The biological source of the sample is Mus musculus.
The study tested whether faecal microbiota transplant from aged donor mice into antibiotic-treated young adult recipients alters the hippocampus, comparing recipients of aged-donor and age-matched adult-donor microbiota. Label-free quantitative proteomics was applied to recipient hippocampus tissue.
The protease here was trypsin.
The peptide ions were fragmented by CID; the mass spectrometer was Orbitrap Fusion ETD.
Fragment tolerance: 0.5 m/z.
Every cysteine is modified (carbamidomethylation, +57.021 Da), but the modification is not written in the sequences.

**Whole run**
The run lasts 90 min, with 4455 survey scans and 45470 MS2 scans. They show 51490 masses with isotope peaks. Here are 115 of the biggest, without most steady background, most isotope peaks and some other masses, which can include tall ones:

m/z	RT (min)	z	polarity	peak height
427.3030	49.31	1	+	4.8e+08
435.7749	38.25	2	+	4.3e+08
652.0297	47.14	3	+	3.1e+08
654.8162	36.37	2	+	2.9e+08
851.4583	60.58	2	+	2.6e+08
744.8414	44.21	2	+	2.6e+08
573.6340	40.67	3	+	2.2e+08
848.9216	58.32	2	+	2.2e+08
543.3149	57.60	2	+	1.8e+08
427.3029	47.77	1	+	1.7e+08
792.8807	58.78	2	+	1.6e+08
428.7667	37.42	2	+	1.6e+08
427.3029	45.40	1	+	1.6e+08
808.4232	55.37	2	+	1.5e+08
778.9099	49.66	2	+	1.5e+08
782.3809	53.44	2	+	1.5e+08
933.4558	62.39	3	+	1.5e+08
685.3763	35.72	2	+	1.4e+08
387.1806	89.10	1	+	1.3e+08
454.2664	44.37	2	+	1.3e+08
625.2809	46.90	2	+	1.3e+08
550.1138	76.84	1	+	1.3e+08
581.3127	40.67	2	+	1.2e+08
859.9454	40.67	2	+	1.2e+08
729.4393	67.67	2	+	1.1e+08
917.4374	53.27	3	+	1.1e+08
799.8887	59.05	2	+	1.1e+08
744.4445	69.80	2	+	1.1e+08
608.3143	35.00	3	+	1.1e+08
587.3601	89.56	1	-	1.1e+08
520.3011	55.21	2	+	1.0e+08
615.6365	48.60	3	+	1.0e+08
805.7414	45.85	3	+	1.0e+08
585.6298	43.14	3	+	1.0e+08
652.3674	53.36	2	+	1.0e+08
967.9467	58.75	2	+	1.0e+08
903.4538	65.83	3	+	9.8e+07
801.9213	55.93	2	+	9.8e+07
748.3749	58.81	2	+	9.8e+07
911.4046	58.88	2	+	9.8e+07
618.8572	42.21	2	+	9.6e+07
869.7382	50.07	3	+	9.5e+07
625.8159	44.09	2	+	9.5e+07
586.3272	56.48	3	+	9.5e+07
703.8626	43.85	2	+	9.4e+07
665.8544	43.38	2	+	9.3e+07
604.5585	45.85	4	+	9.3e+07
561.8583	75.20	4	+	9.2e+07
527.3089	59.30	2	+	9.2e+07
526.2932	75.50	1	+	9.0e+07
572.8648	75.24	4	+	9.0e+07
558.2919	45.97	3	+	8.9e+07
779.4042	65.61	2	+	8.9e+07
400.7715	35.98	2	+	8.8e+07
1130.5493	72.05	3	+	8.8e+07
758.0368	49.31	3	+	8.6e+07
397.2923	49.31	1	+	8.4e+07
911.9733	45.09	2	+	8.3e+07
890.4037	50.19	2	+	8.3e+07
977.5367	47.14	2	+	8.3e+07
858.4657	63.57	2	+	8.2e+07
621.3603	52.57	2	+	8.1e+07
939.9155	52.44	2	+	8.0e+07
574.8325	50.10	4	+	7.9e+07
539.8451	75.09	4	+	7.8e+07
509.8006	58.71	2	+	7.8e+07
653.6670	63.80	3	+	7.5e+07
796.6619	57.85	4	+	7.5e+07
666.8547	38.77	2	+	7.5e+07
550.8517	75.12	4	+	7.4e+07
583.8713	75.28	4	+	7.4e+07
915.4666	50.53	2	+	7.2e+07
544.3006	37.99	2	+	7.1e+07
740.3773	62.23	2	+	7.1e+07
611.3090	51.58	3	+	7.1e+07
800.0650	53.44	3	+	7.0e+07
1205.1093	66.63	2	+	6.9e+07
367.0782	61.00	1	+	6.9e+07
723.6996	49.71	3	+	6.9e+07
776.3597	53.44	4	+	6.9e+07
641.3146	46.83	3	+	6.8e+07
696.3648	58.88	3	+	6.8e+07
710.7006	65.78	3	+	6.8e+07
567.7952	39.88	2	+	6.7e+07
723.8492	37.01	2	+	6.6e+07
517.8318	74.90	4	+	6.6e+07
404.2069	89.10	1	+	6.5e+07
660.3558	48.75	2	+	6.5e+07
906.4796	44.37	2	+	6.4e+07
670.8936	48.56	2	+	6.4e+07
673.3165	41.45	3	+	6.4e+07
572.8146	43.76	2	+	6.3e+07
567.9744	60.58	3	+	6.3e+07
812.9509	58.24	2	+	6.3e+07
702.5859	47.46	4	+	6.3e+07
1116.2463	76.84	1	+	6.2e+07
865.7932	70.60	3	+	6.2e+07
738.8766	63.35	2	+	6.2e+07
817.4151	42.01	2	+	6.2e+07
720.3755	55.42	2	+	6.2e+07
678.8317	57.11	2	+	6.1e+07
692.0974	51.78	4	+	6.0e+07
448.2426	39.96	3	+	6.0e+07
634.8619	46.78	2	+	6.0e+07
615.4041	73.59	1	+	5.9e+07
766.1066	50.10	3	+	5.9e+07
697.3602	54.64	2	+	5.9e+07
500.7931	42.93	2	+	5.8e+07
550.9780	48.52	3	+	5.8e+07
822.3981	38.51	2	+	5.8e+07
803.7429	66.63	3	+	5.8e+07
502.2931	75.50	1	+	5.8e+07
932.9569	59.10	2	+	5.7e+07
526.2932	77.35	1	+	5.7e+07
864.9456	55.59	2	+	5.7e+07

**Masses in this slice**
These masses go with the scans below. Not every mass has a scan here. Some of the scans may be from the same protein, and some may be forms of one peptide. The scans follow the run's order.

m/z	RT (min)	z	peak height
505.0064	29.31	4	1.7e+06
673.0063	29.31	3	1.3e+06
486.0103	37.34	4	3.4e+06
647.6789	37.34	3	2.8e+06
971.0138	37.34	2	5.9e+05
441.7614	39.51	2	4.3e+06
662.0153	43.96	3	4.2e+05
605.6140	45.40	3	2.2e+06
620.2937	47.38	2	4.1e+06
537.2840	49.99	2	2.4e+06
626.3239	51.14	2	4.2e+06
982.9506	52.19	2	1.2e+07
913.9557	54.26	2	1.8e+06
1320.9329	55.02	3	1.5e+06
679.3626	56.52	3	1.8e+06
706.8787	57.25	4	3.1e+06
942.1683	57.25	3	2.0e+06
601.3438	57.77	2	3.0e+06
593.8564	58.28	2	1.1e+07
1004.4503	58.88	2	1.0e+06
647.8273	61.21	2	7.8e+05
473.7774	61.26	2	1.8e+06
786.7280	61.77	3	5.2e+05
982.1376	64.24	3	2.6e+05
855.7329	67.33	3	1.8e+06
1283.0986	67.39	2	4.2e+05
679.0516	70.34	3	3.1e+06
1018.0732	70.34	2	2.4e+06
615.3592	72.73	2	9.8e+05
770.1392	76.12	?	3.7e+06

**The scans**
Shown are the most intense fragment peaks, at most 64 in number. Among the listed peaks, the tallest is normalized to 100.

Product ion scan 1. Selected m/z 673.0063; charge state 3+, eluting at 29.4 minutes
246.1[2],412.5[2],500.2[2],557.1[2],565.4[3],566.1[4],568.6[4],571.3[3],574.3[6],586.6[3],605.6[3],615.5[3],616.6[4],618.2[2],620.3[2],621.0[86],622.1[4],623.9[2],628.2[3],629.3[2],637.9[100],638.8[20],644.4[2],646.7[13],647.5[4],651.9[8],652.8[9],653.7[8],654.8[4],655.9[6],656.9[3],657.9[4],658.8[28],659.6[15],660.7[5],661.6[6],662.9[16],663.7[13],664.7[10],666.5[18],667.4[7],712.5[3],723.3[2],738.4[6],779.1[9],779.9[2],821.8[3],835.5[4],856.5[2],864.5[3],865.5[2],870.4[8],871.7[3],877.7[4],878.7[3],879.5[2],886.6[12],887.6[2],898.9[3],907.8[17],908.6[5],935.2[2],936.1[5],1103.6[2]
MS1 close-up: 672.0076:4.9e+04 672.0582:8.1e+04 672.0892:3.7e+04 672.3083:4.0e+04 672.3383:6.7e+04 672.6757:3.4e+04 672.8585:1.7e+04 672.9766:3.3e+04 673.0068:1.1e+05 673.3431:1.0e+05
Candidate: [+43.0058]-CGSLGNIHHKPGGGQVEVK (good)
Source protein: Microtubule-associated protein tau (Mapt, P10637)
Identified fragments: 246.1: y2; 574.3: b10²⁺; 779.1: y15²⁺; 835.5: y16²⁺; 886.6: b17²⁺; 907.8: y18²⁺; 936.1: b18²⁺

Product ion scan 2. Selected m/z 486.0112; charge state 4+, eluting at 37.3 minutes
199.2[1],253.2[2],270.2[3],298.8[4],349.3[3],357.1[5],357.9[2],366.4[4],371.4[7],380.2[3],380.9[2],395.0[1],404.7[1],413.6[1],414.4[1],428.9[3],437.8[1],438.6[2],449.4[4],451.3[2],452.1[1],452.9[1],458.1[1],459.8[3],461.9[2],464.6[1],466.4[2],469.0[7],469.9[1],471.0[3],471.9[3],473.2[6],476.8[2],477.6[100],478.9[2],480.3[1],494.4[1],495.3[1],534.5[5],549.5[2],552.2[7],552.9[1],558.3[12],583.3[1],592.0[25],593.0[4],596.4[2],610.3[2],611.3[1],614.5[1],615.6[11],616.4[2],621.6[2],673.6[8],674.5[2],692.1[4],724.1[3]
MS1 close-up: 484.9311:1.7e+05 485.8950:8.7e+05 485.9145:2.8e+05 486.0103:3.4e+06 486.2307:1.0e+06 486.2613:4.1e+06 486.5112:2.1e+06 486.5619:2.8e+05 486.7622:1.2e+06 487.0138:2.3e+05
Candidate: LRPQTYDLQESNVHLK (firm)
Source protein: Septin-8 (Septin8, Q8CHH9)
Identified fragments: 253.2: b2-NH3; 270.2: b2; 477.6: y8²⁺; 534.5: y9²⁺; 558.3: b9²⁺ or y14³⁺; 592.0: y10²⁺; 596.4: b5; 673.6: y11²⁺

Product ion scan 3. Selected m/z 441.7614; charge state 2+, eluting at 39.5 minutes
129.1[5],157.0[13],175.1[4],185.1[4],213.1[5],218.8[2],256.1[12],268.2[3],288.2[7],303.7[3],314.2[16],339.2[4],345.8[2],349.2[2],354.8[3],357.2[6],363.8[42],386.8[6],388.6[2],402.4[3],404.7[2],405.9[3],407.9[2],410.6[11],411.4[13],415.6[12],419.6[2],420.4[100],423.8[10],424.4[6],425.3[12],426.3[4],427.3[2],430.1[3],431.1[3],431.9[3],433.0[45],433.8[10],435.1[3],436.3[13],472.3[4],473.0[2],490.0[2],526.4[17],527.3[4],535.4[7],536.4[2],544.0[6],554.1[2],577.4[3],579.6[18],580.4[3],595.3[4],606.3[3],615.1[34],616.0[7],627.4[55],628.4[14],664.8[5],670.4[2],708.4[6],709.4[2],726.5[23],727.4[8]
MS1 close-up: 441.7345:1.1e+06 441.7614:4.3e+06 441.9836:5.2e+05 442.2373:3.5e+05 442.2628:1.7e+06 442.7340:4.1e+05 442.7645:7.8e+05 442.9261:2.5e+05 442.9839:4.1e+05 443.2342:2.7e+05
Candidate: [+43.0058]-IVTTHIR (good)
Source protein: Dynamin-1 (Dnm1, P39053)
Identified fragments: 129.1: a1; 157.0: b1; 175.1: y1; 256.1: b2; 288.2: y2; 314.2: y5²⁺; 339.2: b3-H2O; 357.2: b3; 363.8: y6²⁺; 425.3: y3; 426.3: y3 M+1; 433.0: parent-H2O²⁺; 526.4: y4; 527.3: y4 M+1; 577.4: b5-H2O; 595.3: b5; 627.4: y5; 628.4: y5 M+1; 726.5: y6; 727.4: y6 M+1

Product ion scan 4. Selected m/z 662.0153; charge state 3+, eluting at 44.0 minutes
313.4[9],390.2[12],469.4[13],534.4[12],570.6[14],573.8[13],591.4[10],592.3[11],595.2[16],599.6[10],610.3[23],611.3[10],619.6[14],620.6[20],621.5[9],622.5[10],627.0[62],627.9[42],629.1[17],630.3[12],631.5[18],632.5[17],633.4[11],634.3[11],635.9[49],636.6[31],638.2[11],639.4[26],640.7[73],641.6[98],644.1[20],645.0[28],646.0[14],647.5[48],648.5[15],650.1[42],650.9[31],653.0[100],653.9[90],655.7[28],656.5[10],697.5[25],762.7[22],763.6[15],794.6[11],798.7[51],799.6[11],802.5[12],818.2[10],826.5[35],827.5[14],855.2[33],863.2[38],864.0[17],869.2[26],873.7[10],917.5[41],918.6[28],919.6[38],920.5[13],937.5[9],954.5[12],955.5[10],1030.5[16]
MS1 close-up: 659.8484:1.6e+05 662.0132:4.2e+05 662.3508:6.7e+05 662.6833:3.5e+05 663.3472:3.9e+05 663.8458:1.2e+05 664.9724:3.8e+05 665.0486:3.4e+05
Candidate: [+43.0058]-LRPQTYDLQESNVHLK (good)
Source protein: Septin-8 (Septin8, Q8CHH9)
Identified fragments: 534.4: y9²⁺; 592.3: y10²⁺ or y5-H2O; 610.3: y5; 611.3: y5 M+1; 639.4: b5; 697.5: y6; 794.6: b13²⁺; 802.5: b6; 826.5: y7; 827.5: y7 M+1; 863.2: b14²⁺; 917.5: b7; 918.6: b7 M+1; 919.6: b15²⁺; 954.5: y8; 1030.5: b8

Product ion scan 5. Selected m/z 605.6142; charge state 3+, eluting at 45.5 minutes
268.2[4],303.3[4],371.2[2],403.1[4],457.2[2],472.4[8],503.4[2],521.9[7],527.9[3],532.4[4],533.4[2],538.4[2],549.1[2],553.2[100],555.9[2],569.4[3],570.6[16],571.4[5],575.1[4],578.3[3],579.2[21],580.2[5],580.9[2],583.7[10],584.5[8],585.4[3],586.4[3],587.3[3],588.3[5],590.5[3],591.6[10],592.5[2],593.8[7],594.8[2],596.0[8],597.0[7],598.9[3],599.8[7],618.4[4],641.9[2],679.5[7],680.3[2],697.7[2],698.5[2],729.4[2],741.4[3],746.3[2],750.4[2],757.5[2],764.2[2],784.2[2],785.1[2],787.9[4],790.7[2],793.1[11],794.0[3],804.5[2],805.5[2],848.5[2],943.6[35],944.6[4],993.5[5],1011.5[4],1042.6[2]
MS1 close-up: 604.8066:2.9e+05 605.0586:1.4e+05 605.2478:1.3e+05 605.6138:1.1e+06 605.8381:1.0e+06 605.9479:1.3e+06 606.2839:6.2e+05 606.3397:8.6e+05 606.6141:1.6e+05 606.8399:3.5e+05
Candidate: not identified

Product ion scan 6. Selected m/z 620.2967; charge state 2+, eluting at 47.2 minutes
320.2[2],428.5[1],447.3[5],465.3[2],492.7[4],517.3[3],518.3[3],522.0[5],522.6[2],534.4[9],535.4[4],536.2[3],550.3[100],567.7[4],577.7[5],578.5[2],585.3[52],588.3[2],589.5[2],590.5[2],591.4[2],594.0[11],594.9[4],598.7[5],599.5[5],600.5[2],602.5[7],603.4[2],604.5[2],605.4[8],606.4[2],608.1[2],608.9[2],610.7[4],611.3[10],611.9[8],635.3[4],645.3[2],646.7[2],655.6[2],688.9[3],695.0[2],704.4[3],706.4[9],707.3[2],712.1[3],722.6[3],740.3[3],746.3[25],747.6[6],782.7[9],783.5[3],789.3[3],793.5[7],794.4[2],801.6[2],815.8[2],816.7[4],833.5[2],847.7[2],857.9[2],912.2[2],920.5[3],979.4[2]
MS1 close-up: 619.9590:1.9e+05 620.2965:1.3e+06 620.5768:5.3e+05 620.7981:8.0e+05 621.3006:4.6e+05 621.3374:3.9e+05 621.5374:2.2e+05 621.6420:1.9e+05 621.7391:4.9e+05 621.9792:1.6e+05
Candidate: [+43.0058]-YLSEVASGENK (good)
Source protein: 14-3-3 protein beta/alpha (Ywhab, Q9CQV8)
Identified fragments: 447.3: y4; 518.3: b4-H2O; 534.4: y5; 535.4: y5 M+1; 605.4: y6; 606.4: y6 M+1; 611.3: parent-H2O²⁺; 635.3: b5; 704.4: y7; 706.4: b6; 707.3: b6 M+1; 793.5: b7; 794.4: b7 M+1; 833.5: y8; 920.5: y9

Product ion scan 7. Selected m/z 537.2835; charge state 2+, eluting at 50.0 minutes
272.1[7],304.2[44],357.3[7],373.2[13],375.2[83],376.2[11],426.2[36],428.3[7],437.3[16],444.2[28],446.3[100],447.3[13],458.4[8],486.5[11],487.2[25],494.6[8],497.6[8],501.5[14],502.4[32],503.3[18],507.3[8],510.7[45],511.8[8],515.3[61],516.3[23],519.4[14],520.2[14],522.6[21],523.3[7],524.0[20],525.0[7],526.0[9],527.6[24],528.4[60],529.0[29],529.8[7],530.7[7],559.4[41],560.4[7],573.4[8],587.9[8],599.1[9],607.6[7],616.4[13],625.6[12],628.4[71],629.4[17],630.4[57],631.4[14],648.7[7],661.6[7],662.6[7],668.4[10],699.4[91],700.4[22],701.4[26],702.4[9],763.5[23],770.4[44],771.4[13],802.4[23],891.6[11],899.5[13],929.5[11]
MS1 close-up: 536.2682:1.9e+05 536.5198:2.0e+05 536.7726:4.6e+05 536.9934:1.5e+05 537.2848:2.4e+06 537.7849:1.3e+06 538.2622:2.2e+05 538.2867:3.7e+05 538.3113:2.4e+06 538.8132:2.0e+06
Candidate: [+43.0058]-DITAALAAER (good)
Source protein: Dynamin-1 (Dnm1, P39053)
Identified fragments: 272.1: b2; 304.2: y2; 357.3: y3-H2O; 373.2: b3; 375.2: y3; 376.2: y3 M+1; 426.2: b4-H2O; 428.3: y4-H2O; 444.2: b4; 446.3: y4; 447.3: y4 M+1; 458.4: y9²⁺; 515.3: b5; 516.3: b5 M+1; 528.4: parent-H2O²⁺; 559.4: y5; 560.4: y5 M+1; 628.4: b6; 629.4: b6 M+1; 630.4: y6; 631.4: y6 M+1; 699.4: b7; 700.4: b7 M+1; 701.4: y7; 702.4: y7 M+1; 770.4: b8; 771.4: b8 M+1; 802.4: y8; 899.5: b9

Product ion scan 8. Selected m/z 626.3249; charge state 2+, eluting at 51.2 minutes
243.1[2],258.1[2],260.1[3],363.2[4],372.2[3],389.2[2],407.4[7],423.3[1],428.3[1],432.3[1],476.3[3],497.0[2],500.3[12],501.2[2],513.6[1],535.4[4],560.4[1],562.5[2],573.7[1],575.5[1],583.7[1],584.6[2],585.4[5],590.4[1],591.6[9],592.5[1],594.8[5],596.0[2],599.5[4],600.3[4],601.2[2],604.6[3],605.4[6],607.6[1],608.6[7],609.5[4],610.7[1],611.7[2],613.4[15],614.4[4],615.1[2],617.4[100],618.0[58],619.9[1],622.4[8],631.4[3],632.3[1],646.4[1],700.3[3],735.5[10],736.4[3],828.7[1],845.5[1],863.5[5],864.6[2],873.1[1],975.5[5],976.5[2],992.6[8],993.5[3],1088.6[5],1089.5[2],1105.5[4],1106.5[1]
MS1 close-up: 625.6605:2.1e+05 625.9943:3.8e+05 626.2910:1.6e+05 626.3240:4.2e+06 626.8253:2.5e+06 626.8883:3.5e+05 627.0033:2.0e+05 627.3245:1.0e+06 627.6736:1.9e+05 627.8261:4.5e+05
Candidate: QMEQISQFLK (firm)
Source protein: Transgelin-3 (Tagln3, Q9R1Q8)
Identified fragments: 372.2: b3-NH3; 389.2: b3; 407.4: y3; 497.0: y8²⁺; 500.3: b4-NH3; 501.2: b4-NH3 M+1; 535.4: y4; 605.4: y5-NH3; 613.4: b5-NH3; 614.4: b5-NH3 M+1; 617.4: parent-H2O²⁺; 622.4: y5; 700.3: b6-NH3; 735.5: y6; 736.4: y6 M+1; 863.5: y7; 864.6: y7 M+1; 1088.6: b9-NH3; 1089.5: b9-NH3 M+1; 1105.5: b9; 1106.5: b9 M+1

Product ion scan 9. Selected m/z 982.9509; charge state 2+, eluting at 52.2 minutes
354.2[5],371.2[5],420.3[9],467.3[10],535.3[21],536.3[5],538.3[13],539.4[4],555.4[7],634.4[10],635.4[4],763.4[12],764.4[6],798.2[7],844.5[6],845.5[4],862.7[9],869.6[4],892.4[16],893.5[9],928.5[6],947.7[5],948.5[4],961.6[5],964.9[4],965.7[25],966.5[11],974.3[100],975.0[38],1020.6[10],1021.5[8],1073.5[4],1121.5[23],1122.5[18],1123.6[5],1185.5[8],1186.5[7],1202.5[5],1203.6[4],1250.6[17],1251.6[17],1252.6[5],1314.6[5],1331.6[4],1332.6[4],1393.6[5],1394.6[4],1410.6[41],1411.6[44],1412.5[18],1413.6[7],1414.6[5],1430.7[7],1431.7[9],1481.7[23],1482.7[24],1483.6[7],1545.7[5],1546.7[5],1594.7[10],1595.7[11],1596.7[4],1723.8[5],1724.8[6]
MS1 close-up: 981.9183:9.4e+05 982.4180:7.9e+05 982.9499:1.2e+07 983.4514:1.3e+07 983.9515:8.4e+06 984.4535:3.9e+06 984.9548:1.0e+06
Candidate: QLELACETQEEVDSWK (firm)
Source protein: Dynamin-1 (Dnm1, P39053)
Identified fragments: 354.2: b3-NH3; 371.2: b3; 420.3: y3; 467.3: b4-NH3; 535.3: y4; 536.3: y4 M+1; 538.3: b5-NH3; 539.4: b5-NH3 M+1; 555.4: b5; 634.4: y5; 635.4: y5 M+1; 763.4: y6; 764.4: y6 M+1; 844.5: b7; 845.5: b7 M+1; 862.7: y14²⁺; 892.4: y7; 893.5: y7 M+1; 928.5: b8-NH3; 974.3: parent-H2O²⁺; 1020.6: y8; 1021.5: y8 M+1; 1073.5: b9; 1121.5: y9; 1122.5: y9 M+1; 1185.5: b10-NH3; 1186.5: b10-NH3 M+1; 1202.5: b10; 1203.6: b10 M+1; 1250.6: y10; 1314.6: b11-NH3; 1331.6: b11; 1332.6: b11 M+1; 1393.6: y11-NH3; 1394.6: y11-NH3 M+1; 1410.6: y11; 1411.6: y11 M+1; 1430.7: b12; 1481.7: y12; 1482.7: y12 M+1; 1545.7: b13; 1546.7: b13 M+1; 1594.7: y13; 1595.7: y13 M+1; 1723.8: y14; 1724.8: y14 M+1

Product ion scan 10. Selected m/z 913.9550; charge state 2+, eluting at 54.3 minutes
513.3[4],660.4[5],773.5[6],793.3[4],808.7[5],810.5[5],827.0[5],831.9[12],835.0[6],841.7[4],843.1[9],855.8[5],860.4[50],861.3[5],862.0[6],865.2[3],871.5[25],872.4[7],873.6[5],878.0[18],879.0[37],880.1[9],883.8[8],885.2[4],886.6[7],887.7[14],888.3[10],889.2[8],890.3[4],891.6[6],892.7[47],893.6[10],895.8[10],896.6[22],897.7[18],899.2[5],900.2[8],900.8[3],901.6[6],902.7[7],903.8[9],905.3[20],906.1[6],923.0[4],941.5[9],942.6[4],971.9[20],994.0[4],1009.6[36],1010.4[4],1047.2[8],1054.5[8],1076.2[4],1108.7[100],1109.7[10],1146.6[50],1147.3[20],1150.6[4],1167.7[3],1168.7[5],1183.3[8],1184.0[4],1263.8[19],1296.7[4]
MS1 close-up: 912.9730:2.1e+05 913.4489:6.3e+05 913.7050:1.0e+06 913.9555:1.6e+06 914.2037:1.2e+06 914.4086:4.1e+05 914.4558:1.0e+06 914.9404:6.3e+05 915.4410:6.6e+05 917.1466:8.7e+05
Candidate: [+43.0058]-DVSSVELLMNNHQGIK (speculative)
Source protein: Spectrin beta chain, non-erythrocytic 1 (Sptbn1, Q62261), if the peptide is right
Identified fragments: 513.3: b5-H2O; 660.4: b6; 773.5: b7; 793.3: y7-NH3; 810.5: y7; 835.0: y15²⁺; 886.6: b8; 905.3: parent-H2O²⁺; 941.5: y8; 942.6: y8 M+1; 1054.5: y9; 1150.6: y10-NH3; 1167.7: y10; 1296.7: y11

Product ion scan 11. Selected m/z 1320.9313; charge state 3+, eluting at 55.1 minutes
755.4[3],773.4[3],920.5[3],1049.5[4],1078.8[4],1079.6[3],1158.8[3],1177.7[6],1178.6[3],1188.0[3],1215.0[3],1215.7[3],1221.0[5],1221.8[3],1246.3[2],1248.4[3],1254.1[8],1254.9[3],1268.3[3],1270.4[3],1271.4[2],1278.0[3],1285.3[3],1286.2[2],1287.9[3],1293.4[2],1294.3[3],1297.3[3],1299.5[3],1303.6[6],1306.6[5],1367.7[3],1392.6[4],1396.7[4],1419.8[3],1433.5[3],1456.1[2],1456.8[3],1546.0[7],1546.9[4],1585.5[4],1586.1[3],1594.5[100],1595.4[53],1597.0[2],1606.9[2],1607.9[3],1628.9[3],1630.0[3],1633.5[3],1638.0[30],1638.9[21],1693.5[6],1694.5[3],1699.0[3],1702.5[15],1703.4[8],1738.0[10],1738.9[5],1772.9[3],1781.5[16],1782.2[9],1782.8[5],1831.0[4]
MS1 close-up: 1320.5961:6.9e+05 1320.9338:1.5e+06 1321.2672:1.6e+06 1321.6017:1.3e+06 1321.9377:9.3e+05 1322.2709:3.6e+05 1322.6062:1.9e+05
Candidate: TVVVSAESPPQMDESSCPSHQ[+0.9840]TWLEGAEATALACSAR (fair); alternatively TVVVSAESPPQ[+0.9840]MDESSCPSHQTWLEGAEATALACSAR (speculative)
Source protein: Intercellular adhesion molecule 5 (Icam5, Q60625)
Identified fragments (best match): 755.4: b8-H2O; 773.4: b8; 920.5: y9; 1049.5: y10; 1177.7: y12; 1306.6: y13; 1419.8: y14; 1456.8: b27²⁺; 1594.5: y29²⁺; 1638.0: y30²⁺; 1702.5: y31²⁺; 1738.0: y32²⁺; 1781.5: y33²⁺

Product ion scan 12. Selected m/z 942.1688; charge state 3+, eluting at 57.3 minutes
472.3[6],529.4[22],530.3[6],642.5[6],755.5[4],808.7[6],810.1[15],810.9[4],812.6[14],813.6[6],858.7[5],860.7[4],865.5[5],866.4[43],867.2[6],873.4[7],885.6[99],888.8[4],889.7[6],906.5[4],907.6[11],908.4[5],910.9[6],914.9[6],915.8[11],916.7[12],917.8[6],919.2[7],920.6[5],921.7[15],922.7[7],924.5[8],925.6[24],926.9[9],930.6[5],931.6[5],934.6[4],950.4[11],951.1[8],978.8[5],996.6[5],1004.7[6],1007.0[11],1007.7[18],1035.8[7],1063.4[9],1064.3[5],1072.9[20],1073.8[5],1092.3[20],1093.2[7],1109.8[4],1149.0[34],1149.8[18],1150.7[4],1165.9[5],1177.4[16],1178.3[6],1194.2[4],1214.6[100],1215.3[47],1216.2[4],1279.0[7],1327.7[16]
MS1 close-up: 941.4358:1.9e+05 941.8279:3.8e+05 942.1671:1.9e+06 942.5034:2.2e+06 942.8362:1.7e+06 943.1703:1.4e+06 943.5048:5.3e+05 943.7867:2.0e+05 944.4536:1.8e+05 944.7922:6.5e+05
Candidate: GNPEPSVHCARPEGGAVLALGLLGPVTR (firm)
Source protein: Intercellular adhesion molecule 5 (Icam5, Q60625)
Identified fragments: 472.3: y4; 529.4: y5; 530.3: y5 M+1; 642.5: y6; 755.5: y7; 810.1: y24³⁺; 812.6: y8; 813.6: y8 M+1; 885.6: y26³⁺; 888.8: y18²⁺; 907.6: y9-H2O; 908.4: y9-H2O M+1; 924.5: y19²⁺; 925.6: y9; 950.4: b19²⁺ or a9; 996.6: y10; 1007.0: b20²⁺; 1072.9: y21²⁺; 1092.3: b22²⁺; 1109.8: y11; 1149.0: b23²⁺; 1165.9: y23²⁺; 1177.4: b24²⁺; 1214.6: y24²⁺; 1279.0: y25²⁺

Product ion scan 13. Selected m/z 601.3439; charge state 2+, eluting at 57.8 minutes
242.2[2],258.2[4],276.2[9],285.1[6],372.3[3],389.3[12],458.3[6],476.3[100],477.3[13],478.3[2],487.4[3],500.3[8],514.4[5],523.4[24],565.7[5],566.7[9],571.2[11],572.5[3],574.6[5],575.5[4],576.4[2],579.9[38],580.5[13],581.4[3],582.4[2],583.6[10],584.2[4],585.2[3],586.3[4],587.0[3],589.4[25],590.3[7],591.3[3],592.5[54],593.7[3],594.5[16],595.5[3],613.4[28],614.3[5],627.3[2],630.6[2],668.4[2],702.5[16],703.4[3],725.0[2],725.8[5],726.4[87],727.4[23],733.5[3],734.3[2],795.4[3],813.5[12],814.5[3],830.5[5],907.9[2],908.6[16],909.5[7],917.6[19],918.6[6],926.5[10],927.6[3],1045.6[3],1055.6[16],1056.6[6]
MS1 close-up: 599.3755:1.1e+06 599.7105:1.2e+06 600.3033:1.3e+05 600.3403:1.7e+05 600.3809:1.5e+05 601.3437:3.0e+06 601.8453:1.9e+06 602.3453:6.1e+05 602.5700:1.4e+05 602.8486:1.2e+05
Candidate: [+43.0058]-LQSQLLSIEK (fair); alternatively [+43.0058]-LQSQLLSLEK (speculative)
Source protein: Dynamin-1 (Dnm1, P39053) (or a close relative)
Identified fragments (best match): 258.2: y2-H2O; 276.2: y2; 285.1: b2; 389.3: y3; 458.3: y4-H2O; 476.3: y4; 477.3: y4 M+1; 500.3: b4; 523.4: y9²⁺; 589.4: y5; 590.3: y5 M+1; 592.5: parent-H2O²⁺; 613.4: b5; 614.3: b5 M+1; 702.5: y6; 703.4: y6 M+1; 726.4: b6; 727.4: b6 M+1; 795.4: b7-H2O; 813.5: b7; 814.5: b7 M+1; 830.5: y7; 908.6: b8-H2O; 917.6: y8; 918.6: y8 M+1; 926.5: b8; 927.6: b8 M+1; 1045.6: y9; 1055.6: b9; 1056.6: b9 M+1

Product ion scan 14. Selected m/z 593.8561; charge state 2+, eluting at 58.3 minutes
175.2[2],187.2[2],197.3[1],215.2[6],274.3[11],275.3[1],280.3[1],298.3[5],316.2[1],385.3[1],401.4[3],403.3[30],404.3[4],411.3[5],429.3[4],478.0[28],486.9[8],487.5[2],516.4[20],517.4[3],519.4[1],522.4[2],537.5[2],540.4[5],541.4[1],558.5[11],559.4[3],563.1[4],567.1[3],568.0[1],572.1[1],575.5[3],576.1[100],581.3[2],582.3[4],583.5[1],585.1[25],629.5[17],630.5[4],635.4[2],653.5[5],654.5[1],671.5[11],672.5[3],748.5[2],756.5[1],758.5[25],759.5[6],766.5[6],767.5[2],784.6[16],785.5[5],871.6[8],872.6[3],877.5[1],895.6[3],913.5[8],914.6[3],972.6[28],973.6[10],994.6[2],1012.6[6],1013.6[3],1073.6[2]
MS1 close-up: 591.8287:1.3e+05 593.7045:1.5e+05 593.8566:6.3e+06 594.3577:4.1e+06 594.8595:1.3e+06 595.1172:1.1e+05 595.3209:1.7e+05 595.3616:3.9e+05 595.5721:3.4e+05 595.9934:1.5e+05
Candidate: LTTLELLEVR (firm)
Source protein: Spectrin beta chain, non-erythrocytic 1 (Sptbn1, Q62261)
Identified fragments: 175.2: y1; 187.2: a2; 197.3: b2-H2O; 215.2: b2; 274.3: y2; 298.3: b3-H2O; 401.4: a4; 403.3: y3; 404.3: y3 M+1; 411.3: b4-H2O; 429.3: b4; 478.0: y8-H2O²⁺; 486.9: y8²⁺; 516.4: y4; 517.4: y4 M+1; 540.4: b5-H2O; 541.4: b5-H2O M+1; 558.5: b5; 559.4: b5 M+1; 585.1: parent-H2O²⁺; 629.5: y5; 630.5: y5 M+1; 653.5: b6-H2O; 654.5: b6-H2O M+1; 671.5: b6; 672.5: b6 M+1; 758.5: y6; 759.5: y6 M+1; 766.5: b7-H2O; 767.5: b7-H2O M+1; 784.6: b7; 785.5: b7 M+1; 871.6: y7; 872.6: y7 M+1; 895.6: b8-H2O; 913.5: b8; 914.6: b8 M+1; 972.6: y8; 973.6: y8 M+1; 1012.6: b9; 1013.6: b9 M+1

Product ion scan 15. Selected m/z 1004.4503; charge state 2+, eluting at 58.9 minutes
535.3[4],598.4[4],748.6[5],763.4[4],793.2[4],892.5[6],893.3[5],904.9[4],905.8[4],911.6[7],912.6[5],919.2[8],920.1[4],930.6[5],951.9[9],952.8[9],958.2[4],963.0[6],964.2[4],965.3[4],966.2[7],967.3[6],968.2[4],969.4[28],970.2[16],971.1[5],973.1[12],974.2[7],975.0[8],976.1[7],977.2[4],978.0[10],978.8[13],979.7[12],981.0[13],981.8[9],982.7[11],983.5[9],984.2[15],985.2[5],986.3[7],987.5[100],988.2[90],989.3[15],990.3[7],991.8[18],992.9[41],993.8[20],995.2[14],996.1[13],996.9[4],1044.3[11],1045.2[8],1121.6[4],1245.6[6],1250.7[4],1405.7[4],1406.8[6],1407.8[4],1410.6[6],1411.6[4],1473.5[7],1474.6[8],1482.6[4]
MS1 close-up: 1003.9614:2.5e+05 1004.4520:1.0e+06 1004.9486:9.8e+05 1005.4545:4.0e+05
Compared with scan 9, the neutral mass is about 43.00 Da heavier. Recurring here: that scan's y4, y6, y7, y9, y10 and y11. Moved by the same mass: scan 9's b5 to 598.4, b10 to 1245.6, b12 to 1473.5.
Candidate: [+43.0058]-QLELACETQEEVDSWK (good)
Source protein: Dynamin-1 (Dnm1, P39053)
Identified fragments: 535.3: y4; 598.4: b5; 763.4: y6; 892.5: y7; 988.2: b8; 989.3: b8 M+1; 995.2: parent-H2O²⁺; 1121.6: y9; 1245.6: b10; 1250.7: y10; 1410.6: y11; 1411.6: y11 M+1; 1473.5: b12

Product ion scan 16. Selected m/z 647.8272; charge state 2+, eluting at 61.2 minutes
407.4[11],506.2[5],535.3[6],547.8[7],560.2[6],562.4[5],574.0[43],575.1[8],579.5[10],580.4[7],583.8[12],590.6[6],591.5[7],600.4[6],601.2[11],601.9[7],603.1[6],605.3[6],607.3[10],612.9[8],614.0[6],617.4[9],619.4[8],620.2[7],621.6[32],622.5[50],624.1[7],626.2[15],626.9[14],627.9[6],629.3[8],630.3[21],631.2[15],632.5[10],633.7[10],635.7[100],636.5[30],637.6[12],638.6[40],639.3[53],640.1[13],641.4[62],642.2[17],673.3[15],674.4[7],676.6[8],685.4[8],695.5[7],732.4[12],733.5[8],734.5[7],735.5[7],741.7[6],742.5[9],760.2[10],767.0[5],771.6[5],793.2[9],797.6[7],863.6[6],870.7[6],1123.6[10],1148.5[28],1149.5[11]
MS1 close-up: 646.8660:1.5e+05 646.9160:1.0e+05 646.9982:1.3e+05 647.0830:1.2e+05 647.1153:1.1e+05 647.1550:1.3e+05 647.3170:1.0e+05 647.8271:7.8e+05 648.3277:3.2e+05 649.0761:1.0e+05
Against scan 8, this peptide measures about 43.00 Da heavier. Recurring here: scan 8's y3, y4, y5 and y7. Shifted by that mass: that scan's b9 to 1148.5.
Candidate: [+43.0058]-QMEQISQFLK (good)
Source protein: Transgelin-3 (Tagln3, Q9R1Q8)
Identified fragments: 407.4: y3; 535.3: y4; 560.2: b4; 562.4: y9²⁺; 605.3: y5-NH3; 622.5: y5; 639.3: parent-H2O²⁺; 673.3: b5; 674.4: b5 M+1; 732.4: a6; 760.2: b6; 863.6: y7; 1123.6: y9; 1148.5: b9; 1149.5: b9 M+1

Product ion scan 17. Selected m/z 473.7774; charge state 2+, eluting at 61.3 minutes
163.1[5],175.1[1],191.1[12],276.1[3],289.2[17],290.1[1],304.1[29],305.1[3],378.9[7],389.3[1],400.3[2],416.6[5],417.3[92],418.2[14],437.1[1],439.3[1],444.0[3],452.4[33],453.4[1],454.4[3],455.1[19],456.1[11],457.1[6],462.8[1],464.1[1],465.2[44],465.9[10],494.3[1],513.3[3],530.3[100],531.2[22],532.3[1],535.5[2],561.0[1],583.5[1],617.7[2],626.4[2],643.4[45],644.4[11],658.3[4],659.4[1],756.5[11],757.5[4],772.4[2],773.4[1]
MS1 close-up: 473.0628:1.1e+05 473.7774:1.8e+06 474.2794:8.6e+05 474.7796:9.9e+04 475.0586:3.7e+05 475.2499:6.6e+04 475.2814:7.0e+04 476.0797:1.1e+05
Candidate: [+43.0058]-FILIQNR (good)
Source protein: AP-2 complex subunit sigma (Ap2s1, P62743)
Identified fragments: 163.1: a1; 175.1: y1; 191.1: b1; 276.1: a2; 289.2: y2; 304.1: b2; 378.9: y6²⁺; 417.3: y3 or b3; 465.2: parent-H2O²⁺; 530.3: y4; 531.2: y4 M+1; 626.4: y5-NH3; 643.4: y5; 644.4: y5 M+1; 658.3: b5; 659.4: b5 M+1; 756.5: y6; 757.5: y6 M+1; 772.4: b6; 773.4: b6 M+1

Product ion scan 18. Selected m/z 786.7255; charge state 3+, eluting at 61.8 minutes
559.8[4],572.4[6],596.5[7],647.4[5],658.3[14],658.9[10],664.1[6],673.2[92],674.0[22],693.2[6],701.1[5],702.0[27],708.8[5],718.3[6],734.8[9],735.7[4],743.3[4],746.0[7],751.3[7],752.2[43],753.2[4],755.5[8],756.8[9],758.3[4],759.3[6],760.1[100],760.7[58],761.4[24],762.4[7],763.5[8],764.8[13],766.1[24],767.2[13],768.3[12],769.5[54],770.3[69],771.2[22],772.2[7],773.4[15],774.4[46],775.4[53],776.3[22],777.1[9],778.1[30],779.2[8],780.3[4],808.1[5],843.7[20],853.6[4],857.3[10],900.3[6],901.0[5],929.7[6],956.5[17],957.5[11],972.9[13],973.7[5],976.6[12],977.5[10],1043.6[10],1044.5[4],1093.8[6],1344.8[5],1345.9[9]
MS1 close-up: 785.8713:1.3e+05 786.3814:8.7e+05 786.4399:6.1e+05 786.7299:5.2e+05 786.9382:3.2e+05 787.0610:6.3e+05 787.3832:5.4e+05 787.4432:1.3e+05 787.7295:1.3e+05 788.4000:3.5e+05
Candidate: [+43.0058]-ENCLILAVSPANSDLANSDALK (tentative)
Source protein: Dynamin-1 (Dnm1, P39053), if the peptide is right
Identified fragments: 647.4: y6; 658.3: y13²⁺; 673.2: b5; 702.0: y14²⁺; 718.3: y7; 751.3: y15²⁺; 755.5: b14-H2O²⁺; 764.8: b14²⁺; 778.1: y16-H2O²⁺; 843.7: y17²⁺; 857.3: b7; 900.3: y18²⁺; 956.5: b8 or y19²⁺; 1043.6: b9; 1044.5: b9 M+1; 1093.8: y21²⁺

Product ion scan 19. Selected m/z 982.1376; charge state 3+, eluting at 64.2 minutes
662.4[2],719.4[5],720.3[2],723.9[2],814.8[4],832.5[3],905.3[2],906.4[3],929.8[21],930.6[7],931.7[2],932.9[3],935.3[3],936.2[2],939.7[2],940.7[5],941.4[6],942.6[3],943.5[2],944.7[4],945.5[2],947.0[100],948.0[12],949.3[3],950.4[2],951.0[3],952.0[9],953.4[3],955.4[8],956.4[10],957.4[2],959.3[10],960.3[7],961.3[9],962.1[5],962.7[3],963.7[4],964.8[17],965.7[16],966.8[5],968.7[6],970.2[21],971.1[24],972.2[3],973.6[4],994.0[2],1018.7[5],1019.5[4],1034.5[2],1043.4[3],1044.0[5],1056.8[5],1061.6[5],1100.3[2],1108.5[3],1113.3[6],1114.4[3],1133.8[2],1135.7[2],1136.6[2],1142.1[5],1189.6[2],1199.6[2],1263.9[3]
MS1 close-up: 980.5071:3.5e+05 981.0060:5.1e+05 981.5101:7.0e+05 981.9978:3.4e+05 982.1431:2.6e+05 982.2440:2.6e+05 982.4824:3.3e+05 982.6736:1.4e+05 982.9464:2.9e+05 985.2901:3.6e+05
Candidate: not identified

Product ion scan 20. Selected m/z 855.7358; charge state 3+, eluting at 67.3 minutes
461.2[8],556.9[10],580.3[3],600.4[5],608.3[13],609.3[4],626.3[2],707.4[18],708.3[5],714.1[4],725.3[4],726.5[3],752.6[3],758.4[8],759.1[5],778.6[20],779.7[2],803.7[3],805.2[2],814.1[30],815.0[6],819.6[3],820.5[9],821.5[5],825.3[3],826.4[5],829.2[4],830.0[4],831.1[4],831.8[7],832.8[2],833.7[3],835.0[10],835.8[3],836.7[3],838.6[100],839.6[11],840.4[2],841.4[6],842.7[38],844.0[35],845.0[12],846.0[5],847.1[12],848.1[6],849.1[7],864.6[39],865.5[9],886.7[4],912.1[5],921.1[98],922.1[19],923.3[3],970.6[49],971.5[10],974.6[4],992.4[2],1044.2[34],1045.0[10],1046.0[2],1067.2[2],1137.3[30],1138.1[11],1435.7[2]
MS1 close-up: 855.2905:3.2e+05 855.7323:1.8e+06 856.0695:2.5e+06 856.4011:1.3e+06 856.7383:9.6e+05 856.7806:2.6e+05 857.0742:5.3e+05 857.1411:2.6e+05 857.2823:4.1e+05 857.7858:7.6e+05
Candidate: EYWFVLTAENLSWYKDDEEK (firm)
Source protein: Dynamin-1 (Dnm1, P39053)
Identified fragments: 461.2: b3-H2O; 556.9: y8²⁺; 600.4: y9²⁺; 608.3: b4-H2O; 609.3: b4-H2O M+1; 626.3: b4; 707.4: b5-H2O; 708.3: b5-H2O M+1; 714.1: y11²⁺; 725.3: b5; 758.4: y18³⁺; 778.6: y12²⁺; 814.1: y13²⁺; 820.5: b13²⁺ or b6-H2O; 838.6: b6; 839.6: b6 M+1; 864.6: y14²⁺; 921.1: y15²⁺; 970.6: y16²⁺; 992.4: b8-H2O; 1044.2: y17²⁺; 1137.3: y18²⁺; 1435.7: b12-H2O

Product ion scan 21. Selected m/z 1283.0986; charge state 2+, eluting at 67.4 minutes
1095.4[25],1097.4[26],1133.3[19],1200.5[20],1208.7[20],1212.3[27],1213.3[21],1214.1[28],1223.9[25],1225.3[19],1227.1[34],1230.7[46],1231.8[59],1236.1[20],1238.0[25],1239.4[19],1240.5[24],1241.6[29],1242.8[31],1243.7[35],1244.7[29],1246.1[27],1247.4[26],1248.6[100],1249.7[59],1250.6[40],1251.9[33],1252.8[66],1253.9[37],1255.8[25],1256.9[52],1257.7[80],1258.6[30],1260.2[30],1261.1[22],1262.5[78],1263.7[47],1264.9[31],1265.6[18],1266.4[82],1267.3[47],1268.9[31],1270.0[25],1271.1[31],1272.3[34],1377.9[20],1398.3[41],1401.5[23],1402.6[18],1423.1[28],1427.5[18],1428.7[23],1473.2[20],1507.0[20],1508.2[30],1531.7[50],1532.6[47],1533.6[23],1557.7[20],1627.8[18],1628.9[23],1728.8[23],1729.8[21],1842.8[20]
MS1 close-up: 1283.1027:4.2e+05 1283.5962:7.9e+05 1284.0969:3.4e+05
Candidate: EYWFVLTAENLSWYKDDEEK (tentative)
Source protein: Dynamin-1 (Dnm1, P39053), if the peptide is right
Identified fragments: 1095.4: y8-NH3

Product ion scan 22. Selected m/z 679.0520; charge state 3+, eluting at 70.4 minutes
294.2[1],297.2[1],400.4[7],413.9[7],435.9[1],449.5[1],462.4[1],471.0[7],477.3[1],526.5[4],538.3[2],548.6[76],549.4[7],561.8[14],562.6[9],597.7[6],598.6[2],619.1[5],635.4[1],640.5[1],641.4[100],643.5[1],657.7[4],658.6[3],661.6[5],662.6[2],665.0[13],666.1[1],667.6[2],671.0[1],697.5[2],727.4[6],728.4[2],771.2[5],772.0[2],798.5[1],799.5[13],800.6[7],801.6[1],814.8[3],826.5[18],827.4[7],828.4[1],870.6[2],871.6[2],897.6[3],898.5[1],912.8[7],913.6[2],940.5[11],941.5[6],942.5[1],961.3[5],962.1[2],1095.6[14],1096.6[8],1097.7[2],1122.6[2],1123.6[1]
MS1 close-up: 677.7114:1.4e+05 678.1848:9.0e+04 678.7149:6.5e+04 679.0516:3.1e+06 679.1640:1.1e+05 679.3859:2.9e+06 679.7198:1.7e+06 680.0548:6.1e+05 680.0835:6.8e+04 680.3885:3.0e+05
Candidate: [+43.0058]-APPSVFAQVPQAPPVLVFK (good)
Source protein: Aspartate aminotransferase, cytoplasmic (Got1, P05201)
Identified fragments: 400.4: y7²⁺; 471.0: b9²⁺; 548.6: y10²⁺; 667.6: b13²⁺; 771.2: y14²⁺; 799.5: y7; 800.6: y7 M+1; 870.6: y8; 912.8: y17²⁺; 940.5: b9; 941.5: b9 M+1; 961.3: y18²⁺; 1095.6: y10; 1096.6: y10 M+1

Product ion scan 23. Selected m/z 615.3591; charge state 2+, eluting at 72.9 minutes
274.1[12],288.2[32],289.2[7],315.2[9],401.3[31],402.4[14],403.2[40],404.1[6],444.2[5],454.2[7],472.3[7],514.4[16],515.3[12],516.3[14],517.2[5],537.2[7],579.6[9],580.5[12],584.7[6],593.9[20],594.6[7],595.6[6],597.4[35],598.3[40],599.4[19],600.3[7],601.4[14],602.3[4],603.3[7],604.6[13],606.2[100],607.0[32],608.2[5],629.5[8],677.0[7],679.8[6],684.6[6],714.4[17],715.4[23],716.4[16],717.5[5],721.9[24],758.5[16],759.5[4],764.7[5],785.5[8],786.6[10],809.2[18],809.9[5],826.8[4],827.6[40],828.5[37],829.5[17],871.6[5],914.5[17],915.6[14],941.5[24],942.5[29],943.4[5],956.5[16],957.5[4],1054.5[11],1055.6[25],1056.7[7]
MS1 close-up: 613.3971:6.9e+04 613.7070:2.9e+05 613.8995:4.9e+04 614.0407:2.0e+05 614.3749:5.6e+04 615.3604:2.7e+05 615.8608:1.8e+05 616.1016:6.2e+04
Relative to scan 14, the neutral mass is about 43.01 Da heavier. Shared peaks include scan 14's y2, y3, y4, y5, y6 and y7. Shifted by that mass: that scan's b4 to 472.3, b5 to 601.4, b6 to 714.4, b7 to 827.6, b8 to 956.5.
Candidate: [+43.0058]-LTTLELLEVR (good)
Source protein: Spectrin beta chain, non-erythrocytic 1 (Sptbn1, Q62261)
Identified fragments: 274.1: y2; 315.2: y5²⁺; 403.2: y3; 404.1: y3 M+1; 454.2: b4-H2O; 472.3: b4; 516.3: y4; 517.2: y4 M+1; 601.4: b5; 602.3: b5 M+1; 606.2: parent-H2O²⁺; 629.5: y5; 714.4: b6; 758.5: y6; 759.5: y6 M+1; 827.6: b7; 871.6: y7; 956.5: b8; 957.5: b8 M+1; 1055.6: b9

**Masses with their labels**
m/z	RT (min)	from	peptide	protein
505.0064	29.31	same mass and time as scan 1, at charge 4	[+43.0058]-CGSLGNIHHKPGGGQVEVK	Mapt
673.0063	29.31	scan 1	[+43.0058]-CGSLGNIHHKPGGGQVEVK	Mapt
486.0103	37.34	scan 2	LRPQTYDLQESNVHLK	Septin8
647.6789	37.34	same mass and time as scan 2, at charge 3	LRPQTYDLQESNVHLK	Septin8
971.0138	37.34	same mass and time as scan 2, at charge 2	LRPQTYDLQESNVHLK	Septin8
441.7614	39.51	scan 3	[+43.0058]-IVTTHIR	Dnm1
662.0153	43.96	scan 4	[+43.0058]-LRPQTYDLQESNVHLK	Septin8
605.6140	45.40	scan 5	unknown	-
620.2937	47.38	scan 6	[+43.0058]-YLSEVASGENK	Ywhab
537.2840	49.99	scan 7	[+43.0058]-DITAALAAER	Dnm1
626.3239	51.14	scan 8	QMEQISQFLK	Tagln3
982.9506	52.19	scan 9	QLELACETQEEVDSWK	Dnm1
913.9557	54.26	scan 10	[+43.0058]-DVSSVELLMNNHQGIK (only a guess)	Sptbn1, if the peptide is right
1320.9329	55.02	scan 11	TVVVSAESPPQMDESSCPSHQ[+0.9840]TWLEGAEATALACSAR (site uncertain)	Icam5
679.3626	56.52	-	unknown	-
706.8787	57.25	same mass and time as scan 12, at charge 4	GNPEPSVHCARPEGGAVLALGLLGPVTR	Icam5
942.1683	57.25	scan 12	GNPEPSVHCARPEGGAVLALGLLGPVTR	Icam5
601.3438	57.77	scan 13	[+43.0058]-LQSQLLSIEK (I or L uncertain)	Dnm1 (or a close relative)
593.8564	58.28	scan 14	LTTLELLEVR	Sptbn1
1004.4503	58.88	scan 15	[+43.0058]-QLELACETQEEVDSWK	Dnm1
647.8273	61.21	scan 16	[+43.0058]-QMEQISQFLK	Tagln3
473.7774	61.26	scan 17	[+43.0058]-FILIQNR	Ap2s1
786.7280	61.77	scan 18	[+43.0058]-ENCLILAVSPANSDLANSDALK (only a guess)	Dnm1, if the peptide is right
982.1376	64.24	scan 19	unknown	-
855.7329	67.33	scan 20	EYWFVLTAENLSWYKDDEEK	Dnm1
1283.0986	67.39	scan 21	EYWFVLTAENLSWYKDDEEK (uncertain)	Dnm1, if the peptide is right
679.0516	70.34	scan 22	[+43.0058]-APPSVFAQVPQAPPVLVFK	Got1
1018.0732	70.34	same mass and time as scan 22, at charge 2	[+43.0058]-APPSVFAQVPQAPPVLVFK	Got1
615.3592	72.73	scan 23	[+43.0058]-LTTLELLEVR	Sptbn1
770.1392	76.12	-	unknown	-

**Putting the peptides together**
- Scans 3, 7, 9, 13, 15 and 20: 5 peptides of Dynamin-1 (Dnm1, P39053). These scans cover residues 247-256, 300-309, 459-465, 540-559 and 602-617 of its 867 residues. 1 of the peptides could also come from a close relative. Scans 18 and 21 may belong here too.
- Scans 11 and 12: 2 peptides of Intercellular adhesion molecule 5 (Icam5, Q60625). These scans cover residues 435-462 and 656-692 of its 917 residues.